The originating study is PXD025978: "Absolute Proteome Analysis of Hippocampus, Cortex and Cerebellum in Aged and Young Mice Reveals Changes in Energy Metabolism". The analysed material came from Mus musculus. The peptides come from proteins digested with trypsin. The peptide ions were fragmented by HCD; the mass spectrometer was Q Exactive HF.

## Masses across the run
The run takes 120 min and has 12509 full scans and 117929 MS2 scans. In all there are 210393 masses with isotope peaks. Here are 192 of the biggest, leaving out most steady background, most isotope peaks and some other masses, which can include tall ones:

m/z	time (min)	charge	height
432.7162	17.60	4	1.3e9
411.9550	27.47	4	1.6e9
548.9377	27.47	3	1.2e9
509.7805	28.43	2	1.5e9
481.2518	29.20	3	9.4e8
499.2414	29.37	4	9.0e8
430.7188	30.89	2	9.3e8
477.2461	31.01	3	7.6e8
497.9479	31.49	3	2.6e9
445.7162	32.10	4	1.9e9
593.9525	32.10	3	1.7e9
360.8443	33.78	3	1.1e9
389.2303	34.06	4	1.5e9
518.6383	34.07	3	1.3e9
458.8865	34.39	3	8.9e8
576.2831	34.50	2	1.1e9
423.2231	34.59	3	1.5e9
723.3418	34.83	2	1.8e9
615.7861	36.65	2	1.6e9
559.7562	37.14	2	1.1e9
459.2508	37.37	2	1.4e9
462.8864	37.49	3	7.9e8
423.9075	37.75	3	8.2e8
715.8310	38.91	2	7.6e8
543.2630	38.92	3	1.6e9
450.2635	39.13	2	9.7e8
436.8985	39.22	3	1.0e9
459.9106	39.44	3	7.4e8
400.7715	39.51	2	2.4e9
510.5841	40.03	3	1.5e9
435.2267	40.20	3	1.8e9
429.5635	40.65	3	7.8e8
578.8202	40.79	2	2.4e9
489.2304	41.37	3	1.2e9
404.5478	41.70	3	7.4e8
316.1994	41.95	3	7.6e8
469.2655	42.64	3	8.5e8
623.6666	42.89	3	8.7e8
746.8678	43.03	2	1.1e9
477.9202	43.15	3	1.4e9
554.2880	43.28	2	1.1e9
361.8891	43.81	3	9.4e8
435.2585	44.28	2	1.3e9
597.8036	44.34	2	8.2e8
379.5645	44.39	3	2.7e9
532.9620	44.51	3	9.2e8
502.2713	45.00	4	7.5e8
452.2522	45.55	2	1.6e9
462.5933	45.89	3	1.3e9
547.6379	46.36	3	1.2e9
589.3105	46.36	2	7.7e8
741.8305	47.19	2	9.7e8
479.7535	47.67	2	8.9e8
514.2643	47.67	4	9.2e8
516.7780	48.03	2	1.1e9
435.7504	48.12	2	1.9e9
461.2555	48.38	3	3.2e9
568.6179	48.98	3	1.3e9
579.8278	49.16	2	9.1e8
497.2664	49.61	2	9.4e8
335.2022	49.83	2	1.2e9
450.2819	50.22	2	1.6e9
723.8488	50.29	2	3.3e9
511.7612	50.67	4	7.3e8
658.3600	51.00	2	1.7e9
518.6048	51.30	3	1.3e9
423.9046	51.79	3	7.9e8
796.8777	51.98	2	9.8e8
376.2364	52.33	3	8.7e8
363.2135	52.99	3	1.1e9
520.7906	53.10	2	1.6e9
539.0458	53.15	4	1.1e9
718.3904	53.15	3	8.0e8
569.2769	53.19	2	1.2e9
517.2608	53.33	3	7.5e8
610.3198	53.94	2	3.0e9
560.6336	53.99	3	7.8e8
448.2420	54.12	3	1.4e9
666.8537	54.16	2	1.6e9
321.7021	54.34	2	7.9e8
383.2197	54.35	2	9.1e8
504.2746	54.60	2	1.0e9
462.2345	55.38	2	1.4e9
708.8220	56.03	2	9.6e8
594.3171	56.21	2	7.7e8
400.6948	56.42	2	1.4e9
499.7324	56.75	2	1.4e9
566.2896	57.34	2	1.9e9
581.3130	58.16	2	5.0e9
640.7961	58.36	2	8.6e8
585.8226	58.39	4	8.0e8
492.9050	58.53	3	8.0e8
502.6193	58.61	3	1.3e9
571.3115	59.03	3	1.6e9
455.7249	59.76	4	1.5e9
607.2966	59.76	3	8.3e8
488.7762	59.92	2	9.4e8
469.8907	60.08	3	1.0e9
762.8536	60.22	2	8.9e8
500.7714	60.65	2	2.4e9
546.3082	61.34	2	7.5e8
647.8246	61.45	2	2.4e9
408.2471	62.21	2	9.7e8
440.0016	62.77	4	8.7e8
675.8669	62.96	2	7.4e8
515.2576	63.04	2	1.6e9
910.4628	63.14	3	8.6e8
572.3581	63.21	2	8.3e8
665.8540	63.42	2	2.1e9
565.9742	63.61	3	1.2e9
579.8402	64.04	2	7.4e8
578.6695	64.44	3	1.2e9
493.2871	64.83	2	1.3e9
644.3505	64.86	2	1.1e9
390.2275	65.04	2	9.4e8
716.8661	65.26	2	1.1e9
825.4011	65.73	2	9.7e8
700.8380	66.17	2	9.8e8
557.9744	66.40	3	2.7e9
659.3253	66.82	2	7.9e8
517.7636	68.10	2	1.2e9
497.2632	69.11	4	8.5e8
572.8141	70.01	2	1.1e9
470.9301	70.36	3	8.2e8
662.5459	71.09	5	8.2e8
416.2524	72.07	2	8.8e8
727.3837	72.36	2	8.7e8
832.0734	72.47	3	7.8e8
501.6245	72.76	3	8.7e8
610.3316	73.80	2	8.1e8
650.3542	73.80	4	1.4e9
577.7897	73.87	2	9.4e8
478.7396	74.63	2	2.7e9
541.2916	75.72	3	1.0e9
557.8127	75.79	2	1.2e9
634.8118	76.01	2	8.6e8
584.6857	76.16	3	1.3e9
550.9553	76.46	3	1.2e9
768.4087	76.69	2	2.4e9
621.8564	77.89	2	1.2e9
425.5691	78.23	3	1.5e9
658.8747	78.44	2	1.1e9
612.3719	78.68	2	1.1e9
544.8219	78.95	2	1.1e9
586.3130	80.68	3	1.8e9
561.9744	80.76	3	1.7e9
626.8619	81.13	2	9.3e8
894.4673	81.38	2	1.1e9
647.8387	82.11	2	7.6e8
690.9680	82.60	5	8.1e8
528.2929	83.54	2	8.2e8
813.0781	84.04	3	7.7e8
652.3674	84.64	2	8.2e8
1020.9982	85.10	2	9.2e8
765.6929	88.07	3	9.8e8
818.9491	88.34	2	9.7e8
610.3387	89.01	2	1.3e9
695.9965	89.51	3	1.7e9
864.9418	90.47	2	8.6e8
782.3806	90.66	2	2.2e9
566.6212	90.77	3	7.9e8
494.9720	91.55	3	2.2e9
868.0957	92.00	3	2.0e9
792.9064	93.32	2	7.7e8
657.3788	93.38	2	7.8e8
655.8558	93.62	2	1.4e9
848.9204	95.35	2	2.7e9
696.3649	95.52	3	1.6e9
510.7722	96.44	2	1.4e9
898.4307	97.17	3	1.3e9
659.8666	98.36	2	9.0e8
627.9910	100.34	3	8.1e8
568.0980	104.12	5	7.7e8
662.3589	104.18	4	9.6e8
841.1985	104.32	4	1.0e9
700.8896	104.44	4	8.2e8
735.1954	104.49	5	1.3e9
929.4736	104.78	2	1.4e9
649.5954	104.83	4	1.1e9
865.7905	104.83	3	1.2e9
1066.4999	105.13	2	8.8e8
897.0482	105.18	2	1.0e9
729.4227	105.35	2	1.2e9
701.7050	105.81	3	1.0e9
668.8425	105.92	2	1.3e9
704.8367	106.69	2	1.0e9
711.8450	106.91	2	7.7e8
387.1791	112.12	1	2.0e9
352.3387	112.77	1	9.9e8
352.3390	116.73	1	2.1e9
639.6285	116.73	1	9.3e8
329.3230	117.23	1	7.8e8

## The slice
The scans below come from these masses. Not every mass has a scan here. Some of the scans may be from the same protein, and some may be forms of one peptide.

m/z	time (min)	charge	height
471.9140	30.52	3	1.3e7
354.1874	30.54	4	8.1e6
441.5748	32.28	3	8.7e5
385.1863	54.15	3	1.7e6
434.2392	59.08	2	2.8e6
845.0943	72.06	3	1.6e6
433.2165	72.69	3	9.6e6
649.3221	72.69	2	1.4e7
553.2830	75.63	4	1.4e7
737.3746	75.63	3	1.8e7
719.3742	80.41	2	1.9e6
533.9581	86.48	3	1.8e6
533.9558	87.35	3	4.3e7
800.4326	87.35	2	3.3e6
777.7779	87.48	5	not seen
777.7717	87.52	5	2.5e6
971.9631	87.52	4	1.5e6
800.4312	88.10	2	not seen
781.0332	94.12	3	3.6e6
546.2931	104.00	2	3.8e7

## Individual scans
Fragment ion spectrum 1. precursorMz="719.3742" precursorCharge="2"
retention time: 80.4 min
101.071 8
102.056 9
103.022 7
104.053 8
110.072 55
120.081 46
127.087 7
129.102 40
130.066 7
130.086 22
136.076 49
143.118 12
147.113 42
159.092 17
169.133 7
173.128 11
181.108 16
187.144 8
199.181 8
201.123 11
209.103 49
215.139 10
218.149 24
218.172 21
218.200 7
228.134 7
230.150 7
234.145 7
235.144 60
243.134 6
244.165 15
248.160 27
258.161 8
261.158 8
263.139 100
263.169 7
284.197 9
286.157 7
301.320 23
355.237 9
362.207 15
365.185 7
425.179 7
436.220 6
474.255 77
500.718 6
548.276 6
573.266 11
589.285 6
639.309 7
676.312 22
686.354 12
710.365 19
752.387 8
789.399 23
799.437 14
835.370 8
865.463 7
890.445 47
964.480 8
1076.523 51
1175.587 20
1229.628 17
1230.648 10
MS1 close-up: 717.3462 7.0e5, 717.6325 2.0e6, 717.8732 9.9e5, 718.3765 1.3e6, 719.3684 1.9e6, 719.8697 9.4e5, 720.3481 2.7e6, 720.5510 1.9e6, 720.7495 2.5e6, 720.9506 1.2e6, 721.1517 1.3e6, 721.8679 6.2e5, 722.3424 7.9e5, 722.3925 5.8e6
ID: VYVWTLSDPETK, probability 90%
From: WD repeat-containing protein 1 (Wdr1, O88342)
Identified fragments:
101.071 8 none
102.056 9 imm(E)
103.022 7 none
104.053 8 none
110.072 55 none
120.081 46 none
127.087 7 none
129.102 40 y(1)-H2O
130.066 7 none
130.086 22 y(1)-NH3
136.076 49 imm(Y)
143.118 12 none
147.113 42 y(1)
159.092 17 imm(W)
169.133 7 none
173.128 11 internal LS-CO
181.108 16 none
187.144 8 internal TL-CO
199.181 8 none
201.123 11 internal LS
209.103 49 none
215.139 10 internal TL
218.149 24 none
218.172 21 none
218.200 7 none
228.134 7 none
230.150 7 y(2)-H2O
234.145 7 none
235.144 60 a(2)
243.134 6 none
244.165 15 none
248.160 27 y(2)
258.161 8 internal VW-CO
261.158 8 none
263.139 100 b(2)
263.169 7 none
284.197 9 none
286.157 7 internal VW
301.320 23 none
355.237 9 none
362.207 15 b(3)
365.185 7 none
425.179 7 none
436.220 6 none
474.255 77 y(4)
500.718 6 none
548.276 6 none
573.266 11 none
589.285 6 y(5)
639.309 7 none
676.312 22 y(6)
686.354 12 none
710.365 19 p-H2O 2+
752.387 8 none
789.399 23 y(7)
799.437 14 none
835.370 8 none
865.463 7 none
890.445 47 y(8)
964.480 8 b(8)
1076.523 51 y(9)
1175.587 20 y(10)
1229.628 17 none
1230.648 10 none

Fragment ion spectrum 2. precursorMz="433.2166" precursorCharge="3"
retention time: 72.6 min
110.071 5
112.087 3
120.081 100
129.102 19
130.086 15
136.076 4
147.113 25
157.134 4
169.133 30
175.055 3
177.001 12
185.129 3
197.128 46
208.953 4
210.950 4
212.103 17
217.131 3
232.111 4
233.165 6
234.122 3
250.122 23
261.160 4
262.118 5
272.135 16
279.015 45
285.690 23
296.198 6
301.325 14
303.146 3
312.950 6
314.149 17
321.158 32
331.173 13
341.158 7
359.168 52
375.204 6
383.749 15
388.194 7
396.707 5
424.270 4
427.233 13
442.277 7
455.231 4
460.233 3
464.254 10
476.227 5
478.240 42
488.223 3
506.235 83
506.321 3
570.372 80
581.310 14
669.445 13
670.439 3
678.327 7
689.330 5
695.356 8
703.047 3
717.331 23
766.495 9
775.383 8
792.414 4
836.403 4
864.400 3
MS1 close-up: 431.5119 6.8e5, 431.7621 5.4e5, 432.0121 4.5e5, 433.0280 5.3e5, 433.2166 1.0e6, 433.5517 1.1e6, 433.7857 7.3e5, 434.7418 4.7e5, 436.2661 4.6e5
ID: RDSFPNFLACK, probability 99%
From: NADH dehydrogenase [ubiquinone] 1 beta subcomplex subunit 7 (Ndufb7, Q9CR61)
Identified fragments:
110.071 5 none
112.087 3 imm(R-NH3)
120.081 100 imm(F)
129.102 19 y(1)-H2O
130.086 15 y(1)-NH3
136.076 4 none
147.113 25 y(1)
157.134 4 internal LA-CO
169.133 30 none
175.055 3 internal AC
177.001 12 none
185.129 3 internal LA
197.128 46 none
208.953 4 none
210.950 4 none
212.103 17 internal PN
217.131 3 none
232.111 4 y(2)-H2O
233.165 6 internal FL-CO
234.122 3 internal NF-CO
250.122 23 y(2)
261.160 4 internal FL
262.118 5 internal NF
272.135 16 b(2)
279.015 45 none
285.690 23 none
296.198 6 none
301.325 14 none
303.146 3 y(3)-H2O
312.950 6 none
314.149 17 none
321.158 32 y(3)
331.173 13 a(3)
341.158 7 b(3)-H2O
359.168 52 b(3)
375.204 6 internal NFL
383.749 15 none
388.194 7 y(7)-NH3 2+
396.707 5 y(7) 2+
424.270 4 none
427.233 13 none
442.277 7 none
455.231 4 none
460.233 3 none
464.254 10 none
476.227 5 none
478.240 42 a(4)
488.223 3 b(4)-H2O
506.235 83 b(4)
506.321 3 none
570.372 80 none
581.310 14 y(5)
669.445 13 none
670.439 3 none
678.327 7 y(6)-NH3
689.330 5 none
695.356 8 y(6)
703.047 3 none
717.331 23 b(6)
766.495 9 none
775.383 8 y(7)-NH3
792.414 4 y(7)
836.403 4 a(7)
864.400 3 b(7)

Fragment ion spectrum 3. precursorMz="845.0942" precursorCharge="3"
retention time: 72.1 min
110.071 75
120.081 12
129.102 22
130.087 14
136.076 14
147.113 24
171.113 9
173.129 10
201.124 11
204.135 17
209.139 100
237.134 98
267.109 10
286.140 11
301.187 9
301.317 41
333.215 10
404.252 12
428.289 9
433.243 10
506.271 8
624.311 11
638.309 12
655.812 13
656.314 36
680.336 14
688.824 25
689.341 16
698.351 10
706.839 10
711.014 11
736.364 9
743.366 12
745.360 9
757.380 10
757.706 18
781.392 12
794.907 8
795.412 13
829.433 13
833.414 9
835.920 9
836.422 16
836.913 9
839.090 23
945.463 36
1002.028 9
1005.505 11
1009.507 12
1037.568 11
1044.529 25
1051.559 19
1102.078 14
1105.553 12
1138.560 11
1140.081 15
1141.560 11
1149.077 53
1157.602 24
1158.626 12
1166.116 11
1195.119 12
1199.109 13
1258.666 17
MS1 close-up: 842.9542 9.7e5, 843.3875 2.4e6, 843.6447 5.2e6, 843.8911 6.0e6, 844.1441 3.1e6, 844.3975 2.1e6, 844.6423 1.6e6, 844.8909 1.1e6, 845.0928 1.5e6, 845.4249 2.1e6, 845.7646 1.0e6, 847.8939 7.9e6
ID: HVSSLAWLDEHTLVTTSHDASVK, probability 99%
From: WD repeat-containing protein 1 (Wdr1, O88342)
Identified fragments:
110.071 75 imm(H)
120.081 12 none
129.102 22 y(1)-H2O
130.087 14 y(1)-NH3
136.076 14 none
147.113 24 y(1)
171.113 9 none
173.129 10 internal SL-CO
201.124 11 internal SL
204.135 17 none
209.139 100 a(2)
237.134 98 b(2)
267.109 10 internal EH
286.140 11 none
301.187 9 none
301.317 41 none
333.215 10 y(3)
404.252 12 y(4)
428.289 9 none
433.243 10 none
506.271 8 b(5)-H2O
624.311 11 none
638.309 12 b(11) 2+
655.812 13 none
656.314 36 none
680.336 14 none
688.824 25 b(12) 2+
689.341 16 none
698.351 10 y(13) 2+
706.839 10 none
711.014 11 none
736.364 9 b(13)-H2O 2+
743.366 12 y(7)
745.360 9 none
757.380 10 none
757.706 18 none
781.392 12 b(7)
794.907 8 b(14) 2+
795.412 13 b(14) 2+ iso1
829.433 13 none
833.414 9 none
835.920 9 none
836.422 16 b(15)-H2O 2+
836.913 9 none
839.090 23 p-H2O 3+
945.463 36 y(9)
1002.028 9 none
1005.505 11 y(18) 2+
1009.507 12 b(9)
1037.568 11 none
1044.529 25 y(10)
1051.559 19 none
1102.078 14 none
1105.553 12 y(20) 2+
1138.560 11 b(10)
1140.081 15 y(21)-H2O 2+
1141.560 11 none
1149.077 53 y(21) 2+
1157.602 24 y(11)
1158.626 12 none
1166.116 11 none
1195.119 12 none
1199.109 13 none
1258.666 17 y(12)

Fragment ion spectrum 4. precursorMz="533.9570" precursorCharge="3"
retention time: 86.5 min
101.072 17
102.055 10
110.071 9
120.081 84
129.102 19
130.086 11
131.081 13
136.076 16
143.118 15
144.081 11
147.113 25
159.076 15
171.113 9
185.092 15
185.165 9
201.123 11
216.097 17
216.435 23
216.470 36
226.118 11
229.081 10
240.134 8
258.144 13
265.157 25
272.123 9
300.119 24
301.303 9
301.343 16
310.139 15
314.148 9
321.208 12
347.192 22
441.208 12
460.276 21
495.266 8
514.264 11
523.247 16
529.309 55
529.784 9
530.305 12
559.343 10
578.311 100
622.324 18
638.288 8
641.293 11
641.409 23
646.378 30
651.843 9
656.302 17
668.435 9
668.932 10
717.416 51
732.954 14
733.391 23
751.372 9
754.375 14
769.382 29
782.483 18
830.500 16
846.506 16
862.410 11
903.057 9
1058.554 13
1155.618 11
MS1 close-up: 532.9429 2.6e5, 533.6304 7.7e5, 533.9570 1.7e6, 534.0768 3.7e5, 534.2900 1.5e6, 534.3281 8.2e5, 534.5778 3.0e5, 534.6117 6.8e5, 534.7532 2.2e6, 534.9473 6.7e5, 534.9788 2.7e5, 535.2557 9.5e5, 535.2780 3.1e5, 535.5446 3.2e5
ID: IPSFPPDLGFPERK, probability 98%
From: NADH dehydrogenase [ubiquinone] 1 beta subcomplex subunit 7 (Ndufb7, Q9CR61)
Identified fragments:
101.072 17 none
102.055 10 imm(E)
110.071 9 none
120.081 84 imm(F)
129.102 19 y(1)-H2O
130.086 11 y(1)-NH3
131.081 13 none
136.076 16 none
143.118 15 none
144.081 11 none
147.113 25 y(1)
159.076 15 none
171.113 9 none
185.092 15 none
185.165 9 none
201.123 11 none
216.097 17 none
216.435 23 none
216.470 36 none
226.118 11 none
229.081 10 none
240.134 8 none
258.144 13 none
265.157 25 y(4) 2+
272.123 9 none
300.119 24 none
301.303 9 none
301.343 16 none
310.139 15 internal PPD
314.148 9 none
321.208 12 none
347.192 22 none
441.208 12 none
460.276 21 none
495.266 8 none
514.264 11 none
523.247 16 none
529.309 55 y(4)
529.784 9 y(9) 2+
530.305 12 none
559.343 10 none
578.311 100 y(10) 2+
622.324 18 none
638.288 8 none
641.293 11 internal PSFPPD
641.409 23 none
646.378 30 none
651.843 9 y(11) 2+
656.302 17 none
668.435 9 none
668.932 10 none
717.416 51 none
732.954 14 none
733.391 23 y(6)
751.372 9 none
754.375 14 b(7)
769.382 29 none
782.483 18 none
830.500 16 none
846.506 16 none
862.410 11 none
903.057 9 none
1058.554 13 y(9)
1155.618 11 y(10)

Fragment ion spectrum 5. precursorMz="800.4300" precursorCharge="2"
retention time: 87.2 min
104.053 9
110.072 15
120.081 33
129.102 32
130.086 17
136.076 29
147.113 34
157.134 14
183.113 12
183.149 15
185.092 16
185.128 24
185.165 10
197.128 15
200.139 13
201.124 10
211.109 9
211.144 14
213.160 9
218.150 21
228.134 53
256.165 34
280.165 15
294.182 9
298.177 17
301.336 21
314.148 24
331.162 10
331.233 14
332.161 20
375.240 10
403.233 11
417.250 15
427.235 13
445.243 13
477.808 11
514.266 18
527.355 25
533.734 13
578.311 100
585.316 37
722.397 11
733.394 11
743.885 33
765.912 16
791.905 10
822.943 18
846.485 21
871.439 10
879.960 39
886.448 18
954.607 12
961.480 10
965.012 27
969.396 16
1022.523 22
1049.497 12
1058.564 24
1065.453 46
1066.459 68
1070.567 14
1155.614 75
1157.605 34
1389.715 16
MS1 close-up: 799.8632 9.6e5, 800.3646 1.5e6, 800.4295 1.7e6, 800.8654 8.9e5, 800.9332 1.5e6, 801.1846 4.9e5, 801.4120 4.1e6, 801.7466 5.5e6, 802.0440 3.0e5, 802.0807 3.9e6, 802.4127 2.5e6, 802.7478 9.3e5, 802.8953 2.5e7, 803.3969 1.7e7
Same neutral mass as scan 4, in a different charge state. Recurring here: scan 4's y(1), y(6), y(9), y(10) and y(10) 2+.
ID: IPSFPPDLGFPERK, probability 99%
From: NADH dehydrogenase [ubiquinone] 1 beta subcomplex subunit 7 (Ndufb7, Q9CR61)
Identified fragments:
104.053 9 none
110.072 15 none
120.081 33 imm(F)
129.102 32 y(1)-H2O
130.086 17 y(1)-NH3
136.076 29 none
147.113 34 y(1)
157.134 14 none
183.113 12 none
183.149 15 a(2)
185.092 16 none
185.128 24 none
185.165 10 none
197.128 15 none
200.139 13 none
201.124 10 none
211.109 9 none
211.144 14 b(2)
213.160 9 none
218.150 21 none
228.134 53 none
256.165 34 none
280.165 15 b(3)-H2O
294.182 9 none
298.177 17 b(3)
301.336 21 none
314.148 24 internal PSF-H2O
331.162 10 none
331.233 14 none
332.161 20 internal PSF
375.240 10 none
403.233 11 none
417.250 15 a(4)
427.235 13 b(4)-H2O
445.243 13 b(4)
477.808 11 none
514.266 18 none
527.355 25 none
533.734 13 none
578.311 100 y(10) 2+
585.316 37 none
722.397 11 none
733.394 11 y(6)
743.885 33 y(13) 2+
765.912 16 none
791.905 10 none
822.943 18 none
846.485 21 y(7)
871.439 10 none
879.960 39 none
886.448 18 none
954.607 12 none
961.480 10 none
965.012 27 none
969.396 16 none
1022.523 22 none
1049.497 12 none
1058.564 24 y(9)
1065.453 46 none
1066.459 68 none
1070.567 14 none
1155.614 75 y(10)
1157.605 34 none
1389.715 16 y(12)

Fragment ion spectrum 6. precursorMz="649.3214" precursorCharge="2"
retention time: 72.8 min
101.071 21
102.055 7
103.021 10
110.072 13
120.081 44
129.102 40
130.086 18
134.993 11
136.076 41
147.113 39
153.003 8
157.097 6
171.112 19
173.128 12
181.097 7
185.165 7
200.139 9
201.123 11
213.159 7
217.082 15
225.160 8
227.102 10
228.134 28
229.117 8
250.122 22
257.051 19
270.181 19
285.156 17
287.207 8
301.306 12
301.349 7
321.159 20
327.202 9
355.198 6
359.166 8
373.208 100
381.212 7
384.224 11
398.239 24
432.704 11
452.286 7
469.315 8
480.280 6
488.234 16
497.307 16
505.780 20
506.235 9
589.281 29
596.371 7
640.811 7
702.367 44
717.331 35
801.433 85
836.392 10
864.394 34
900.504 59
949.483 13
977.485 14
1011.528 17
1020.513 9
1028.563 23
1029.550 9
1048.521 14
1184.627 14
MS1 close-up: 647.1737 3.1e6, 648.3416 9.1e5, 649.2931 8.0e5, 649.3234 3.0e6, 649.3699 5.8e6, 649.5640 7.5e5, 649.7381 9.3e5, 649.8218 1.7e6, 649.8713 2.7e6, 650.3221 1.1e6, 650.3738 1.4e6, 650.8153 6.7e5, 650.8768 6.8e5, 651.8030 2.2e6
The same neutral mass as scan 2, at another charge and at about the same time. The peaks in common include that scan's b(3), b(4), b(6), b(7), y(1), y(2) and y(3).
ID: RDSFPNFLACK, probability 99%
From: NADH dehydrogenase [ubiquinone] 1 beta subcomplex subunit 7 (Ndufb7, Q9CR61)
Identified fragments:
101.071 21 none
102.055 7 none
103.021 10 none
110.072 13 none
120.081 44 imm(F)
129.102 40 y(1)-H2O
130.086 18 y(1)-NH3
134.993 11 none
136.076 41 none
147.113 39 y(1)
153.003 8 none
157.097 6 none
171.112 19 none
173.128 12 none
181.097 7 none
185.165 7 none
200.139 9 none
201.123 11 none
213.159 7 none
217.082 15 none
225.160 8 none
227.102 10 none
228.134 28 none
229.117 8 none
250.122 22 y(2)
257.051 19 none
270.181 19 none
285.156 17 none
287.207 8 none
301.306 12 none
301.349 7 none
321.159 20 y(3)
327.202 9 none
355.198 6 none
359.166 8 b(3)
373.208 100 none
381.212 7 none
384.224 11 none
398.239 24 none
432.704 11 b(7) 2+
452.286 7 none
469.315 8 none
480.280 6 none
488.234 16 none
497.307 16 none
505.780 20 none
506.235 9 b(4)
589.281 29 none
596.371 7 none
640.811 7 p-NH3 2+
702.367 44 none
717.331 35 b(6)
801.433 85 none
836.392 10 none
864.394 34 b(7)
900.504 59 none
949.483 13 a(8)
977.485 14 b(8)
1011.528 17 none
1020.513 9 none
1028.563 23 none
1029.550 9 none
1048.521 14 b(9)
1184.627 14 none
Probably mixed in: LGVQVVITDPEK/2 at m/z 649.37, with b(2) = 171.11; b(3) = 270.18; y(3) = 373.21; b(4) = 398.24; y(4) = 488.23; b(5) = 497.31; y(5) = 589.28; y(6) = 702.37; y(7) = 801.43; y(8) = 900.50; y(9) = 1028.56

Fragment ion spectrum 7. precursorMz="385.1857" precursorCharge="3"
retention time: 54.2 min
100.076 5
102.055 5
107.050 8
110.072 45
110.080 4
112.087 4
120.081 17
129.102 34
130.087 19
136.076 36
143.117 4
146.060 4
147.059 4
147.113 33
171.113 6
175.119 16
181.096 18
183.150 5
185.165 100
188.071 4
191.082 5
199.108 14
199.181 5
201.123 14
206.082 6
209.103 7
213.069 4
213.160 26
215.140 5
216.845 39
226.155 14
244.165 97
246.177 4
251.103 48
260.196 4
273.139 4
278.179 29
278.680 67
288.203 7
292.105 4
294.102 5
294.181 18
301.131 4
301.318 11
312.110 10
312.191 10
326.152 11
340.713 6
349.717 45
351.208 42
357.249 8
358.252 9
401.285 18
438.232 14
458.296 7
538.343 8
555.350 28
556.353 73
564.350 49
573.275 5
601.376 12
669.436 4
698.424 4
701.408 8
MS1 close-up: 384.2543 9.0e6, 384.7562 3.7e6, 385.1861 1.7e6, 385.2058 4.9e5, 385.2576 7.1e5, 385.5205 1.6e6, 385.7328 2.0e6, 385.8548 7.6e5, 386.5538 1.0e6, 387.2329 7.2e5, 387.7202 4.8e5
ID: DYCAHYLIR, probability 99%
From: NADH dehydrogenase [ubiquinone] 1 beta subcomplex subunit 7 (Ndufb7, Q9CR61)
Identified fragments:
100.076 5 none
102.055 5 none
107.050 8 none
110.072 45 imm(H)
110.080 4 none
112.087 4 imm(R-NH3)
120.081 17 none
129.102 34 none
130.087 19 none
136.076 36 imm(Y)
143.117 4 none
146.060 4 none
147.059 4 none
147.113 33 none
171.113 6 none
175.119 16 y(1)
181.096 18 none
183.150 5 none
185.165 100 none
188.071 4 none
191.082 5 none
199.108 14 none
199.181 5 none
201.123 14 none
206.082 6 none
209.103 7 none
213.069 4 none
213.160 26 none
215.140 5 none
216.845 39 none
226.155 14 none
244.165 97 none
246.177 4 none
251.103 48 a(2)
260.196 4 none
273.139 4 none
278.179 29 none
278.680 67 none
288.203 7 y(2)
292.105 4 none
294.102 5 none
294.181 18 none
301.131 4 none
301.318 11 none
312.110 10 internal CAH
312.191 10 none
326.152 11 none
340.713 6 none
349.717 45 none
351.208 42 y(5) 2+
357.249 8 none
358.252 9 none
401.285 18 y(3)
438.232 14 y(7) 2+
458.296 7 none
538.343 8 none
555.350 28 none
556.353 73 none
564.350 49 y(4)
573.275 5 none
601.376 12 none
669.436 4 none
698.424 4 none
701.408 8 y(5)

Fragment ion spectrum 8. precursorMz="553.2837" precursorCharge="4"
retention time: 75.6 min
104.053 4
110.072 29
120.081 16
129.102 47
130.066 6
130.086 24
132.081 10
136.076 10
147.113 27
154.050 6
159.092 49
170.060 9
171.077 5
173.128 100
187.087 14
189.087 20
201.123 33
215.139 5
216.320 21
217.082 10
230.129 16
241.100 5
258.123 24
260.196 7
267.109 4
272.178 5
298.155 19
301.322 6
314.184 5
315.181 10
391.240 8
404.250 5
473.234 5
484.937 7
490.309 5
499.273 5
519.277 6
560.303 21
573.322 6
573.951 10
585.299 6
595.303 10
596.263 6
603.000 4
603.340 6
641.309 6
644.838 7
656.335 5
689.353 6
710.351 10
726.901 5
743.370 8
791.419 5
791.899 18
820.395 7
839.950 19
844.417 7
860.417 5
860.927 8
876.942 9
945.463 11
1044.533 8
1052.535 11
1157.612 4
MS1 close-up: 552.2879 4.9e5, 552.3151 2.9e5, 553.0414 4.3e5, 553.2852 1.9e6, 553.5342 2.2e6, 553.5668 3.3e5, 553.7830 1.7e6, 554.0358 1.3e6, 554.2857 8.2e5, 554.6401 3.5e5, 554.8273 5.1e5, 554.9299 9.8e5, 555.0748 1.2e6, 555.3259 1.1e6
Against scan 3, this peptide measures about 323.16 Da lighter. Recurring here: that scan's y(1), y(4), y(7), y(9), y(10) and y(11).
ID: SLAWLDEHTLVTTSHDASVK, probability 99%
From: WD repeat-containing protein 1 (Wdr1, O88342)
Identified fragments:
104.053 4 none
110.072 29 imm(H)
120.081 16 none
129.102 47 y(1)-H2O
130.066 6 none
130.086 24 y(1)-NH3
132.081 10 none
136.076 10 none
147.113 27 y(1)
154.050 6 none
159.092 49 imm(W)
170.060 9 none
171.077 5 internal TS-H2O
173.128 100 a(2)
187.087 14 none
189.087 20 internal TS
201.123 33 b(2)
215.139 5 internal TL
216.320 21 none
217.082 10 none
230.129 16 internal AW-CO
241.100 5 none
258.123 24 internal AW
260.196 7 none
267.109 4 internal EH
272.178 5 none
298.155 19 none
301.322 6 none
314.184 5 none
315.181 10 none
391.240 8 none
404.250 5 y(4)
473.234 5 y(9) 2+
484.937 7 none
490.309 5 none
499.273 5 none
519.277 6 y(5)
560.303 21 none
573.322 6 none
573.951 10 none
585.299 6 none
595.303 10 none
596.263 6 none
603.000 4 none
603.340 6 none
641.309 6 none
644.838 7 none
656.335 5 y(6)
689.353 6 y(13)-H2O 2+
710.351 10 none
726.901 5 none
743.370 8 y(7)
791.419 5 none
791.899 18 none
820.395 7 y(15) 2+
839.950 19 none
844.417 7 y(8)
860.417 5 none
860.927 8 none
876.942 9 y(16) 2+
945.463 11 y(9)
1044.533 8 y(10)
1052.535 11 none
1157.612 4 y(11)

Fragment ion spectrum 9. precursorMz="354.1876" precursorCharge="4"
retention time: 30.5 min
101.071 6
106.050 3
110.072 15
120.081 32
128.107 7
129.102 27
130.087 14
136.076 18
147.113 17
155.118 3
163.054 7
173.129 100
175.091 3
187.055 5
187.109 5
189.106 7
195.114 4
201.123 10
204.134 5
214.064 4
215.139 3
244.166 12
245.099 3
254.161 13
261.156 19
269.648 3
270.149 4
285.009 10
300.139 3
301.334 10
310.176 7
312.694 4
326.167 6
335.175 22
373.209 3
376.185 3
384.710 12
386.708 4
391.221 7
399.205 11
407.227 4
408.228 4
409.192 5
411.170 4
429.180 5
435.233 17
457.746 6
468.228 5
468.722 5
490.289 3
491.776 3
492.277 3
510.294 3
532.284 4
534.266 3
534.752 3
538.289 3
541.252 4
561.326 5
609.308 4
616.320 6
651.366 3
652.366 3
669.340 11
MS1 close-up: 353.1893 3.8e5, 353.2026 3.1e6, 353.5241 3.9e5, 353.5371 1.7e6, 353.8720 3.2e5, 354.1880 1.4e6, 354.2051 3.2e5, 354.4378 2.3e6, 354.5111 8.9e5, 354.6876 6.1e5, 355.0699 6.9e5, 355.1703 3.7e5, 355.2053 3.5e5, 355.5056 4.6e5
ID: SIQCLTVHRN[Deamidated]GGK, probability 98%
From: WD repeat-containing protein 1 (Wdr1, O88342)
Identified fragments:
101.071 6 imm(Q)
106.050 3 none
110.072 15 imm(H)
120.081 32 none
128.107 7 none
129.102 27 y(1)-H2O
130.087 14 y(1)-NH3
136.076 18 none
147.113 17 y(1)
155.118 3 none
163.054 7 none
173.129 100 a(2)
175.091 3 none
187.055 5 none
187.109 5 y(2)-NH3
189.106 7 none
195.114 4 none
201.123 10 b(2)
204.134 5 y(2)
214.064 4 none
215.139 3 internal LT
244.166 12 none
245.099 3 none
254.161 13 none
261.156 19 y(3)
269.648 3 none
270.149 4 none
285.009 10 none
300.139 3 none
301.334 10 none
310.176 7 none
312.694 4 none
326.167 6 none
335.175 22 y(6) 2+
373.209 3 none
376.185 3 y(4)
384.710 12 y(7) 2+
386.708 4 none
391.221 7 none
399.205 11 none
407.227 4 none
408.228 4 none
409.192 5 internal HRN[Deamidated]
411.170 4 none
429.180 5 none
435.233 17 y(8) 2+
457.746 6 none
468.228 5 none
468.722 5 none
490.289 3 none
491.776 3 y(9) 2+
492.277 3 y(9) 2+ iso1
510.294 3 none
532.284 4 y(5)
534.266 3 none
534.752 3 none
538.289 3 none
541.252 4 none
561.326 5 none
609.308 4 none
616.320 6 none
651.366 3 none
652.366 3 none
669.340 11 y(6)

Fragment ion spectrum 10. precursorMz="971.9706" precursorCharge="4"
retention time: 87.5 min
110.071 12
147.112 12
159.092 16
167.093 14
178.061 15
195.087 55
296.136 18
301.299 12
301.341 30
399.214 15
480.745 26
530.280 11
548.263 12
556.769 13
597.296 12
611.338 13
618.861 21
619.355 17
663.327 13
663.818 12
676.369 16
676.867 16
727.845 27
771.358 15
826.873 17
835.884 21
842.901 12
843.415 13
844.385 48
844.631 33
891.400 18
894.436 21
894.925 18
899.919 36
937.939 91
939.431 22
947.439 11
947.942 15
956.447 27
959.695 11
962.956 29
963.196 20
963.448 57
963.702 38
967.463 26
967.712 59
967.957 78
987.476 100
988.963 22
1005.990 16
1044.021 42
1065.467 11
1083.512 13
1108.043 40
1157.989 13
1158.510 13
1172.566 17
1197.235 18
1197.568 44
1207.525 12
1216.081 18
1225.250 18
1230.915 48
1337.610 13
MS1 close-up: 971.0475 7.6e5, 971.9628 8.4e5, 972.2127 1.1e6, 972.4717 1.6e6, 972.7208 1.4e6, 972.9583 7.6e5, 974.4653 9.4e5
ID: GHTNQVSRMTVNESEQLVSCSMDDTVRYTNLTLR, probability 90%
From: WD repeat-containing protein 1 (Wdr1, O88342)
Identified fragments:
110.071 12 imm(H)
147.112 12 none
159.092 16 none
167.093 14 a(2)
178.061 15 none
195.087 55 b(2)
296.136 18 b(3)
301.299 12 none
301.341 30 none
399.214 15 none
480.745 26 none
530.280 11 none
548.263 12 b(10)-NH3 2+
556.769 13 b(10) 2+
597.296 12 b(11)-H2O 2+
611.338 13 none
618.861 21 y(10) 2+
619.355 17 none
663.327 13 b(12) 2+
663.818 12 none
676.369 16 y(11) 2+
676.867 16 y(11) 2+ iso1
727.845 27 b(13) 2+
771.358 15 b(14) 2+
826.873 17 b(15)-H2O 2+
835.884 21 b(15) 2+
842.901 12 none
843.415 13 none
844.385 48 none
844.631 33 none
891.400 18 b(16)-NH3 2+
894.436 21 y(15) 2+
894.925 18 none
899.919 36 b(16) 2+
937.939 91 y(16) 2+
939.431 22 none
947.439 11 b(17)-H2O 2+
947.942 15 b(17)-NH3 2+
956.447 27 b(17) 2+
959.695 11 none
962.956 29 none
963.196 20 none
963.448 57 none
963.702 38 none
967.463 26 p-H2O 4+
967.712 59 p-NH3 4+
967.957 78 p-NH3 4+ iso1
987.476 100 y(17) 2+
988.963 22 none
1005.990 16 b(18) 2+
1044.021 42 y(18) 2+
1065.467 11 none
1083.512 13 y(28) 3+
1108.043 40 y(19) 2+
1157.989 13 none
1158.510 13 none
1172.566 17 y(20) 2+
1197.235 18 y(31) 3+
1197.568 44 y(31) 3+ iso1
1207.525 12 none
1216.081 18 y(21) 2+
1225.250 18 none
1230.915 48 y(32) 3+
1337.610 13 y(23) 2+

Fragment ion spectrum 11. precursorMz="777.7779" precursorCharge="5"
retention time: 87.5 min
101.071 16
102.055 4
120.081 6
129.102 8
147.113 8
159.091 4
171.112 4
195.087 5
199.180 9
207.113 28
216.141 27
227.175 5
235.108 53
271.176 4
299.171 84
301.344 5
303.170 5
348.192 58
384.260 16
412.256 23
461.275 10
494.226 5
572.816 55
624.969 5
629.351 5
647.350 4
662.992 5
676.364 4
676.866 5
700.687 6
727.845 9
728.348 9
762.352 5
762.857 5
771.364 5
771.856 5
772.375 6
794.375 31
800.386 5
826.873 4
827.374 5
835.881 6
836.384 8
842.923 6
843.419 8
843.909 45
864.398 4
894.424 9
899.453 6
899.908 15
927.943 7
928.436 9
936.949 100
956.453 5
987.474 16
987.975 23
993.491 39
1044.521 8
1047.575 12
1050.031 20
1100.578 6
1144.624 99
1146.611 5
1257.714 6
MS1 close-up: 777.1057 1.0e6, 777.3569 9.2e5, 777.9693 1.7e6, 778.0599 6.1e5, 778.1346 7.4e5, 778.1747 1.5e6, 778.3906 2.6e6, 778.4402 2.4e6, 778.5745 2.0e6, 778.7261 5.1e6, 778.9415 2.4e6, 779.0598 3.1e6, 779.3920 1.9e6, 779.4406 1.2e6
Same neutral mass as scan 10, in a different charge state and at about the same time. The peaks in common include scan 10's b(13) 2+, b(14) 2+, b(15) 2+, b(16) 2+, b(17) 2+, y(11) 2+, y(15) 2+ and y(17) 2+.
ID: GHTNQVSRMTVNESEQLVSCSMDDTVRYTNLTLR, probability 90%
From: WD repeat-containing protein 1 (Wdr1, O88342)
Identified fragments:
101.071 16 imm(Q)
102.055 4 imm(E)
120.081 6 none
129.102 8 none
147.113 8 none
159.091 4 none
171.112 4 none
195.087 5 b(2)
199.180 9 none
207.113 28 none
216.141 27 none
227.175 5 none
235.108 53 none
271.176 4 y(2)-NH3
299.171 84 none
301.344 5 none
303.170 5 none
348.192 58 none
384.260 16 none
412.256 23 none
461.275 10 none
494.226 5 none
572.816 55 none
624.969 5 none
629.351 5 none
647.350 4 none
662.992 5 none
676.364 4 y(11) 2+
676.866 5 y(11) 2+ iso1
700.687 6 none
727.845 9 b(13) 2+
728.348 9 b(13) 2+ iso1
762.352 5 b(14)-H2O 2+
762.857 5 b(14)-H2O 2+ iso1
771.364 5 b(14) 2+
771.856 5 none
772.375 6 none
794.375 31 none
800.386 5 none
826.873 4 b(15)-H2O 2+
827.374 5 b(15)-NH3 2+
835.881 6 b(15) 2+
836.384 8 b(15) 2+ iso1
842.923 6 y(14) 2+
843.419 8 y(14) 2+ iso1
843.909 45 none
864.398 4 none
894.424 9 y(15) 2+
899.453 6 none
899.908 15 b(16) 2+
927.943 7 none
928.436 9 none
936.949 100 none
956.453 5 b(17) 2+
987.474 16 y(17) 2+
987.975 23 y(17) 2+ iso1
993.491 39 none
1044.521 8 none
1047.575 12 none
1050.031 20 none
1100.578 6 none
1144.624 99 none
1146.611 5 none
1257.714 6 none
Probably mixed in: LGQLPPEDYVVVVK/2 at m/z 778.44, with y(1) = 147.11; b(2) = 171.11; b(3) = 299.17; b(4) = 412.26; y(9) = 1047.58; y(10) = 1144.62; y(11) = 1257.71

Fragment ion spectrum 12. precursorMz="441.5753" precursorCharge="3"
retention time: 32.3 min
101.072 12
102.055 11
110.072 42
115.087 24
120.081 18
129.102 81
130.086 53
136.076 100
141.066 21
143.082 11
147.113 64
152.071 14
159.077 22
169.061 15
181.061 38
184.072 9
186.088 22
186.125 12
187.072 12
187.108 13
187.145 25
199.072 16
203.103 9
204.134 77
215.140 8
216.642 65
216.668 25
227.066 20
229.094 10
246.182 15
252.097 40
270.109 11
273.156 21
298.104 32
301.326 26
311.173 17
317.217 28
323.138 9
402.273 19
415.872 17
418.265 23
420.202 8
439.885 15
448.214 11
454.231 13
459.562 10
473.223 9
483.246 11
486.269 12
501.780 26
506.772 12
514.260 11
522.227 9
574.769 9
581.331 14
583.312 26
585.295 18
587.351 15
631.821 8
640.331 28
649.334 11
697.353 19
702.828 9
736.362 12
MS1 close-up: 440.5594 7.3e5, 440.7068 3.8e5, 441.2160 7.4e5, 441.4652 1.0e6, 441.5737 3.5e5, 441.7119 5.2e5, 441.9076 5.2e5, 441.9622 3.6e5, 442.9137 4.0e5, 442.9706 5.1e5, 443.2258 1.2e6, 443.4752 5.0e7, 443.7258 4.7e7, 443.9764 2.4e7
ID: TLRDYSGQGVVK, probability 99%
From: WD repeat-containing protein 1 (Wdr1, O88342)
Identified fragments:
101.072 12 imm(Q)
102.055 11 none
110.072 42 none
115.087 24 none
120.081 18 none
129.102 81 y(1)-H2O
130.086 53 y(1)-NH3
136.076 100 imm(Y)
141.066 21 none
143.082 11 none
147.113 64 y(1)
152.071 14 none
159.077 22 none
169.061 15 none
181.061 38 none
184.072 9 none
186.088 22 none
186.125 12 b(3) 2+
187.072 12 none
187.108 13 none
187.145 25 a(2)
199.072 16 none
203.103 9 none
204.134 77 none
215.140 8 b(2)
216.642 65 none
216.668 25 none
227.066 20 none
229.094 10 none
246.182 15 y(2)
252.097 40 none
270.109 11 none
273.156 21 none
298.104 32 none
301.326 26 none
311.173 17 none
317.217 28 none
323.138 9 none
402.273 19 y(4)
415.872 17 none
418.265 23 none
420.202 8 none
439.885 15 none
448.214 11 none
454.231 13 none
459.562 10 none
473.223 9 none
483.246 11 none
486.269 12 b(4)
501.780 26 none
506.772 12 none
514.260 11 none
522.227 9 none
574.769 9 none
581.331 14 none
583.312 26 none
585.295 18 none
587.351 15 y(6)
631.821 8 none
640.331 28 none
649.334 11 b(5)
697.353 19 none
702.828 9 none
736.362 12 b(6)

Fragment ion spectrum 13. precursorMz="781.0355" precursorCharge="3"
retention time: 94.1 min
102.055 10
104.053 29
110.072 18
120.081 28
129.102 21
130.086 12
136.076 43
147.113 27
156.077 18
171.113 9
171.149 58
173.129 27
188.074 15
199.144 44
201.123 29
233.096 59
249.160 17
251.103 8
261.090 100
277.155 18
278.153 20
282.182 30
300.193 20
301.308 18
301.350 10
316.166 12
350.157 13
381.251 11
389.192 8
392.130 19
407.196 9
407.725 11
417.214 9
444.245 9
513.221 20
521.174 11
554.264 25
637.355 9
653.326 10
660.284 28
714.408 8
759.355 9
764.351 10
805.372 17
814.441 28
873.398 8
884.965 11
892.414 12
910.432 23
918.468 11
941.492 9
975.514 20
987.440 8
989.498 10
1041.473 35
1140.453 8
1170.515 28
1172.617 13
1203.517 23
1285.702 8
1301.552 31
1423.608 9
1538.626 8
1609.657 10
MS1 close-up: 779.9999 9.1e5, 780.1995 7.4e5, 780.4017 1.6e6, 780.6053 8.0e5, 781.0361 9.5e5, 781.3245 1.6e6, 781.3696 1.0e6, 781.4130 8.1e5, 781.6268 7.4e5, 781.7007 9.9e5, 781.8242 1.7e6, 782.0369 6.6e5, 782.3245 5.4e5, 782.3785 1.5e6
ID: VVTVFSVADGYSENNVFYGHH, probability 99%
From: WD repeat-containing protein 1 (Wdr1, O88342)
Identified fragments:
102.055 10 imm(E)
104.053 29 none
110.072 18 imm(H)
120.081 28 imm(F)
129.102 21 none
130.086 12 none
136.076 43 imm(Y)
147.113 27 none
156.077 18 y(1)
171.113 9 none
171.149 58 a(2)
173.129 27 none
188.074 15 none
199.144 44 b(2)
201.123 29 none
233.096 59 none
249.160 17 none
251.103 8 none
261.090 100 none
277.155 18 none
278.153 20 none
282.182 30 b(3)-H2O
300.193 20 b(3)
301.308 18 none
301.350 10 none
316.166 12 none
350.157 13 y(3)
381.251 11 b(4)-H2O
389.192 8 none
392.130 19 none
407.196 9 none
407.725 11 none
417.214 9 none
444.245 9 none
513.221 20 y(4)
521.174 11 none
554.264 25 none
637.355 9 none
653.326 10 none
660.284 28 y(5)
714.408 8 none
759.355 9 y(6)
764.351 10 none
805.372 17 none
814.441 28 none
873.398 8 y(7)
884.965 11 none
892.414 12 none
910.432 23 none
918.468 11 none
941.492 9 none
975.514 20 b(10)
987.440 8 y(8)
989.498 10 none
1041.473 35 none
1140.453 8 none
1170.515 28 none
1172.617 13 none
1203.517 23 y(10)
1285.702 8 none
1301.552 31 none
1423.608 9 y(12)
1538.626 8 y(13)
1609.657 10 y(14)

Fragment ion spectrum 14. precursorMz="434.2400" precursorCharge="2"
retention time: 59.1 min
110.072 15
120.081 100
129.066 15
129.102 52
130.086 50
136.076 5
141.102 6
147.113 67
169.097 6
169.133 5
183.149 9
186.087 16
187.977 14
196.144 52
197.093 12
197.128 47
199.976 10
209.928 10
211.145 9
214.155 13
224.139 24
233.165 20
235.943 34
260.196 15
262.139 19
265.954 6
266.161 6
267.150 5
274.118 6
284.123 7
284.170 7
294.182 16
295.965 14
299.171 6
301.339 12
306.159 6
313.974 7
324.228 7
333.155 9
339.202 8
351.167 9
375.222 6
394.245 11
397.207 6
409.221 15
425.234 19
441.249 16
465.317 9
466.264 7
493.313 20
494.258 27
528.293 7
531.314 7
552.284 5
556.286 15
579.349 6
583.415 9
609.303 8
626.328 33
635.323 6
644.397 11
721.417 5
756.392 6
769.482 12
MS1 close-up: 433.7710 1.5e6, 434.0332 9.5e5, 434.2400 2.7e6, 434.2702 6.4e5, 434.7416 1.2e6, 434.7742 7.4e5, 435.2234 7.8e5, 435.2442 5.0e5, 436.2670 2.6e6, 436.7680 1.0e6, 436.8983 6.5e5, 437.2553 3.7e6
ID: QIGQFFK, probability 99%
From: Cationic amino acid transporter 2 (Slc7a2, P18581)
Identified fragments:
110.072 15 none
120.081 100 imm(F)
129.066 15 none
129.102 52 y(1)-H2O
130.086 50 y(1)-NH3
136.076 5 none
141.102 6 none
147.113 67 y(1)
169.097 6 none
169.133 5 none
183.149 9 none
186.087 16 none
187.977 14 none
196.144 52 none
197.093 12 none
197.128 47 none
199.976 10 none
209.928 10 none
211.145 9 none
214.155 13 a(2)
224.139 24 b(2)-H2O
233.165 20 none
235.943 34 none
260.196 15 none
262.139 19 none
265.954 6 none
266.161 6 none
267.150 5 none
274.118 6 none
284.123 7 none
284.170 7 none
294.182 16 y(2)
295.965 14 none
299.171 6 b(3)
301.339 12 none
306.159 6 none
313.974 7 none
324.228 7 none
333.155 9 internal GQF
339.202 8 none
351.167 9 none
375.222 6 none
394.245 11 none
397.207 6 none
409.221 15 b(4)-H2O
425.234 19 p-H2O 2+
441.249 16 y(3)
465.317 9 none
466.264 7 none
493.313 20 none
494.258 27 none
528.293 7 none
531.314 7 none
552.284 5 y(4)-NH3
556.286 15 b(5)-H2O
579.349 6 none
583.415 9 none
609.303 8 y(5)-NH3
626.328 33 y(5)
635.323 6 none
644.397 11 none
721.417 5 none
756.392 6 none
769.482 12 none

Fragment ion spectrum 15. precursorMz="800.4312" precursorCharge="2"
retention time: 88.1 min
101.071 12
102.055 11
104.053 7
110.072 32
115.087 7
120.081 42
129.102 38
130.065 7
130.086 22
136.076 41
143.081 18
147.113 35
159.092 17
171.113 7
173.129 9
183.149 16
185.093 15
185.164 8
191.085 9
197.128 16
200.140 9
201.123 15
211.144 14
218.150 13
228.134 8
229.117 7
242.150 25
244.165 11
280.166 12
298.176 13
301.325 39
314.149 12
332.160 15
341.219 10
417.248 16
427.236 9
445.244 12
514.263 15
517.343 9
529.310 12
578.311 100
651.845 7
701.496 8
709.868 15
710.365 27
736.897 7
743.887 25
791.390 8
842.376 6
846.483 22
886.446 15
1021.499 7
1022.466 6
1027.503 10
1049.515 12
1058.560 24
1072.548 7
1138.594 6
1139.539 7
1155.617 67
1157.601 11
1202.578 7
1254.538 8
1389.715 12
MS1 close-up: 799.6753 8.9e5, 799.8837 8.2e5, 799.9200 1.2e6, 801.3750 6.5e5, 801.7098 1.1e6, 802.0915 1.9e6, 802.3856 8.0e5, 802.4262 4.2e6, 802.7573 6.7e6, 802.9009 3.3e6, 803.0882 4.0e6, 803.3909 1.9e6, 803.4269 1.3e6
Same neutral mass as scan 4, in a different charge state, but 2 min later. The peaks in common include that scan's y(1), y(4), y(9), y(10), y(10) 2+ and y(11) 2+.
ID: IPSFPPDLGFPERK, probability 99%
From: NADH dehydrogenase [ubiquinone] 1 beta subcomplex subunit 7 (Ndufb7, Q9CR61)
Identified fragments:
101.071 12 none
102.055 11 imm(E)
104.053 7 none
110.072 32 none
115.087 7 none
120.081 42 imm(F)
129.102 38 y(1)-H2O
130.065 7 none
130.086 22 y(1)-NH3
136.076 41 none
143.081 18 none
147.113 35 y(1)
159.092 17 none
171.113 7 internal LG
173.129 9 none
183.149 16 a(2)
185.093 15 internal PS
185.164 8 none
191.085 9 none
197.128 16 none
200.140 9 none
201.123 15 internal DL-CO
211.144 14 b(2)
218.150 13 none
228.134 8 none
229.117 7 internal DL
242.150 25 none
244.165 11 none
280.166 12 b(3)-H2O
298.176 13 b(3)
301.325 39 none
314.149 12 internal PSF-H2O
332.160 15 internal PSF
341.219 10 none
417.248 16 a(4)
427.236 9 b(4)-H2O
445.244 12 b(4)
514.263 15 none
517.343 9 none
529.310 12 y(4)
578.311 100 y(10) 2+
651.845 7 y(11) 2+
701.496 8 none
709.868 15 none
710.365 27 none
736.897 7 none
743.887 25 y(13) 2+
791.390 8 none
842.376 6 none
846.483 22 y(7)
886.446 15 none
1021.499 7 none
1022.466 6 none
1027.503 10 none
1049.515 12 none
1058.560 24 y(9)
1072.548 7 none
1138.594 6 y(10)-NH3
1139.539 7 none
1155.617 67 y(10)
1157.601 11 none
1202.578 7 none
1254.538 8 none
1389.715 12 y(12)

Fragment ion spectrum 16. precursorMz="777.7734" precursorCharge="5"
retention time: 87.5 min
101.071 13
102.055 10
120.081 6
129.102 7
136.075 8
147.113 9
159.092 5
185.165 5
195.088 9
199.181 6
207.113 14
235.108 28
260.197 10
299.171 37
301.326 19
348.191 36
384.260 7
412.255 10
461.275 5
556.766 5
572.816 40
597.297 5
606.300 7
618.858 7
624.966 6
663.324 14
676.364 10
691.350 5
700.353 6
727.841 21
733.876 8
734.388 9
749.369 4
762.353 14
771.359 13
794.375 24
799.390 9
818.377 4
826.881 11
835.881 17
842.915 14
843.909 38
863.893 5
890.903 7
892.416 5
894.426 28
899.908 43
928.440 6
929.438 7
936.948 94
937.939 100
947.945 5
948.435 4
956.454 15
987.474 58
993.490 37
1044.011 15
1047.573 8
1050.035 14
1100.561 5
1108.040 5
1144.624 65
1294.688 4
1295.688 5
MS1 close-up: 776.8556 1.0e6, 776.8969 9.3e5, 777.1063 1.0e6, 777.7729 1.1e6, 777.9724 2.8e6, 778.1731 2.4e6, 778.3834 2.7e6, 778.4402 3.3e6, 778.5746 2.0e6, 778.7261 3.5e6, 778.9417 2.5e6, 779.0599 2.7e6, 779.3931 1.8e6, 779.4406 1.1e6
Same precursor as scan 11 and at about the same time. Shared peaks include scan 11's b(14) 2+, b(15) 2+, b(16) 2+, b(17) 2+, y(11) 2+, y(14) 2+, y(15) 2+ and y(17) 2+.
ID: GHTNQVSRMTVNESEQLVSCSMDDTVRYTNLTLR, probability 90%
From: WD repeat-containing protein 1 (Wdr1, O88342)
Identified fragments:
101.071 13 imm(Q)
102.055 10 imm(E)
120.081 6 none
129.102 7 none
136.075 8 imm(Y)
147.113 9 none
159.092 5 none
185.165 5 none
195.088 9 b(2)
199.181 6 none
207.113 14 none
235.108 28 none
260.197 10 none
299.171 37 none
301.326 19 none
348.191 36 none
384.260 7 none
412.255 10 none
461.275 5 none
556.766 5 b(10) 2+
572.816 40 none
597.297 5 b(11)-H2O 2+
606.300 7 b(11) 2+
618.858 7 y(10) 2+
624.966 6 none
663.324 14 b(12) 2+
676.364 10 y(11) 2+
691.350 5 none
700.353 6 none
727.841 21 b(13) 2+
733.876 8 y(12) 2+
734.388 9 none
749.369 4 none
762.353 14 b(14)-H2O 2+
771.359 13 b(14) 2+
794.375 24 none
799.390 9 y(13) 2+
818.377 4 none
826.881 11 b(15)-H2O 2+
835.881 17 b(15) 2+
842.915 14 y(14) 2+
843.909 38 none
863.893 5 none
890.903 7 b(16)-H2O 2+
892.416 5 none
894.426 28 y(15) 2+
899.908 43 b(16) 2+
928.440 6 none
929.438 7 y(16)-NH3 2+
936.948 94 none
937.939 100 y(16) 2+
947.945 5 b(17)-NH3 2+
948.435 4 none
956.454 15 b(17) 2+
987.474 58 y(17) 2+
993.490 37 none
1044.011 15 y(18) 2+
1047.573 8 none
1050.035 14 none
1100.561 5 none
1108.040 5 y(19) 2+
1144.624 65 none
1294.688 4 none
1295.688 5 none
Probably mixed in: LGQLPPEDYVVVVK/2 at m/z 778.44, with y(1) = 147.11; b(3) = 299.17; b(4) = 412.26; y(9) = 1047.57; y(10) = 1144.62

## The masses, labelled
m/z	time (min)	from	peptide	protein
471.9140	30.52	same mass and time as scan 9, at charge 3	SIQCLTVHRN[Deamidated]GGK	Wdr1
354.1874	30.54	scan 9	SIQCLTVHRN[Deamidated]GGK	Wdr1
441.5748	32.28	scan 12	TLRDYSGQGVVK	Wdr1
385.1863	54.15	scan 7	DYCAHYLIR	Ndufb7
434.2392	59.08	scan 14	QIGQFFK	Slc7a2
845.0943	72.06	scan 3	HVSSLAWLDEHTLVTTSHDASVK	Wdr1
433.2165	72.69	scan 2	RDSFPNFLACK	Ndufb7
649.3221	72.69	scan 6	RDSFPNFLACK	Ndufb7
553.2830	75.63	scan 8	SLAWLDEHTLVTTSHDASVK	Wdr1
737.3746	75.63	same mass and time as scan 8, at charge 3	SLAWLDEHTLVTTSHDASVK	Wdr1
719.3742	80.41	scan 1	VYVWTLSDPETK	Wdr1
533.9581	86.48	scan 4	IPSFPPDLGFPERK	Ndufb7
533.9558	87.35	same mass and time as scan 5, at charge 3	IPSFPPDLGFPERK	Ndufb7
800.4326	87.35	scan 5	IPSFPPDLGFPERK	Ndufb7
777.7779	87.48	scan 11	GHTNQVSRMTVNESEQLVSCSMDDTVRYTNLTLR	Wdr1
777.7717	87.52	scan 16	GHTNQVSRMTVNESEQLVSCSMDDTVRYTNLTLR	Wdr1
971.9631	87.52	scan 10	GHTNQVSRMTVNESEQLVSCSMDDTVRYTNLTLR	Wdr1
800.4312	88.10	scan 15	IPSFPPDLGFPERK	Ndufb7
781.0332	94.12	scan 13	VVTVFSVADGYSENNVFYGHH	Wdr1
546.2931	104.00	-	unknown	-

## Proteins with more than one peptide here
- Scans 1, 3, 8, 9, 10, 11, 12, 13 and 16: 7 peptides of WD repeat-containing protein 1 (Wdr1, O88342). These scans cover residues 322-334, 363-405, 512-532, 556-567 and 578-600 of its 606 residues.
- Scans 2, 4, 5, 6, 7 and 15: 3 peptides of NADH dehydrogenase [ubiquinone] 1 beta subcomplex subunit 7 (Ndufb7, Q9CR61). These scans cover residues 22-35, 57-65 and 71-81 of its 137 residues.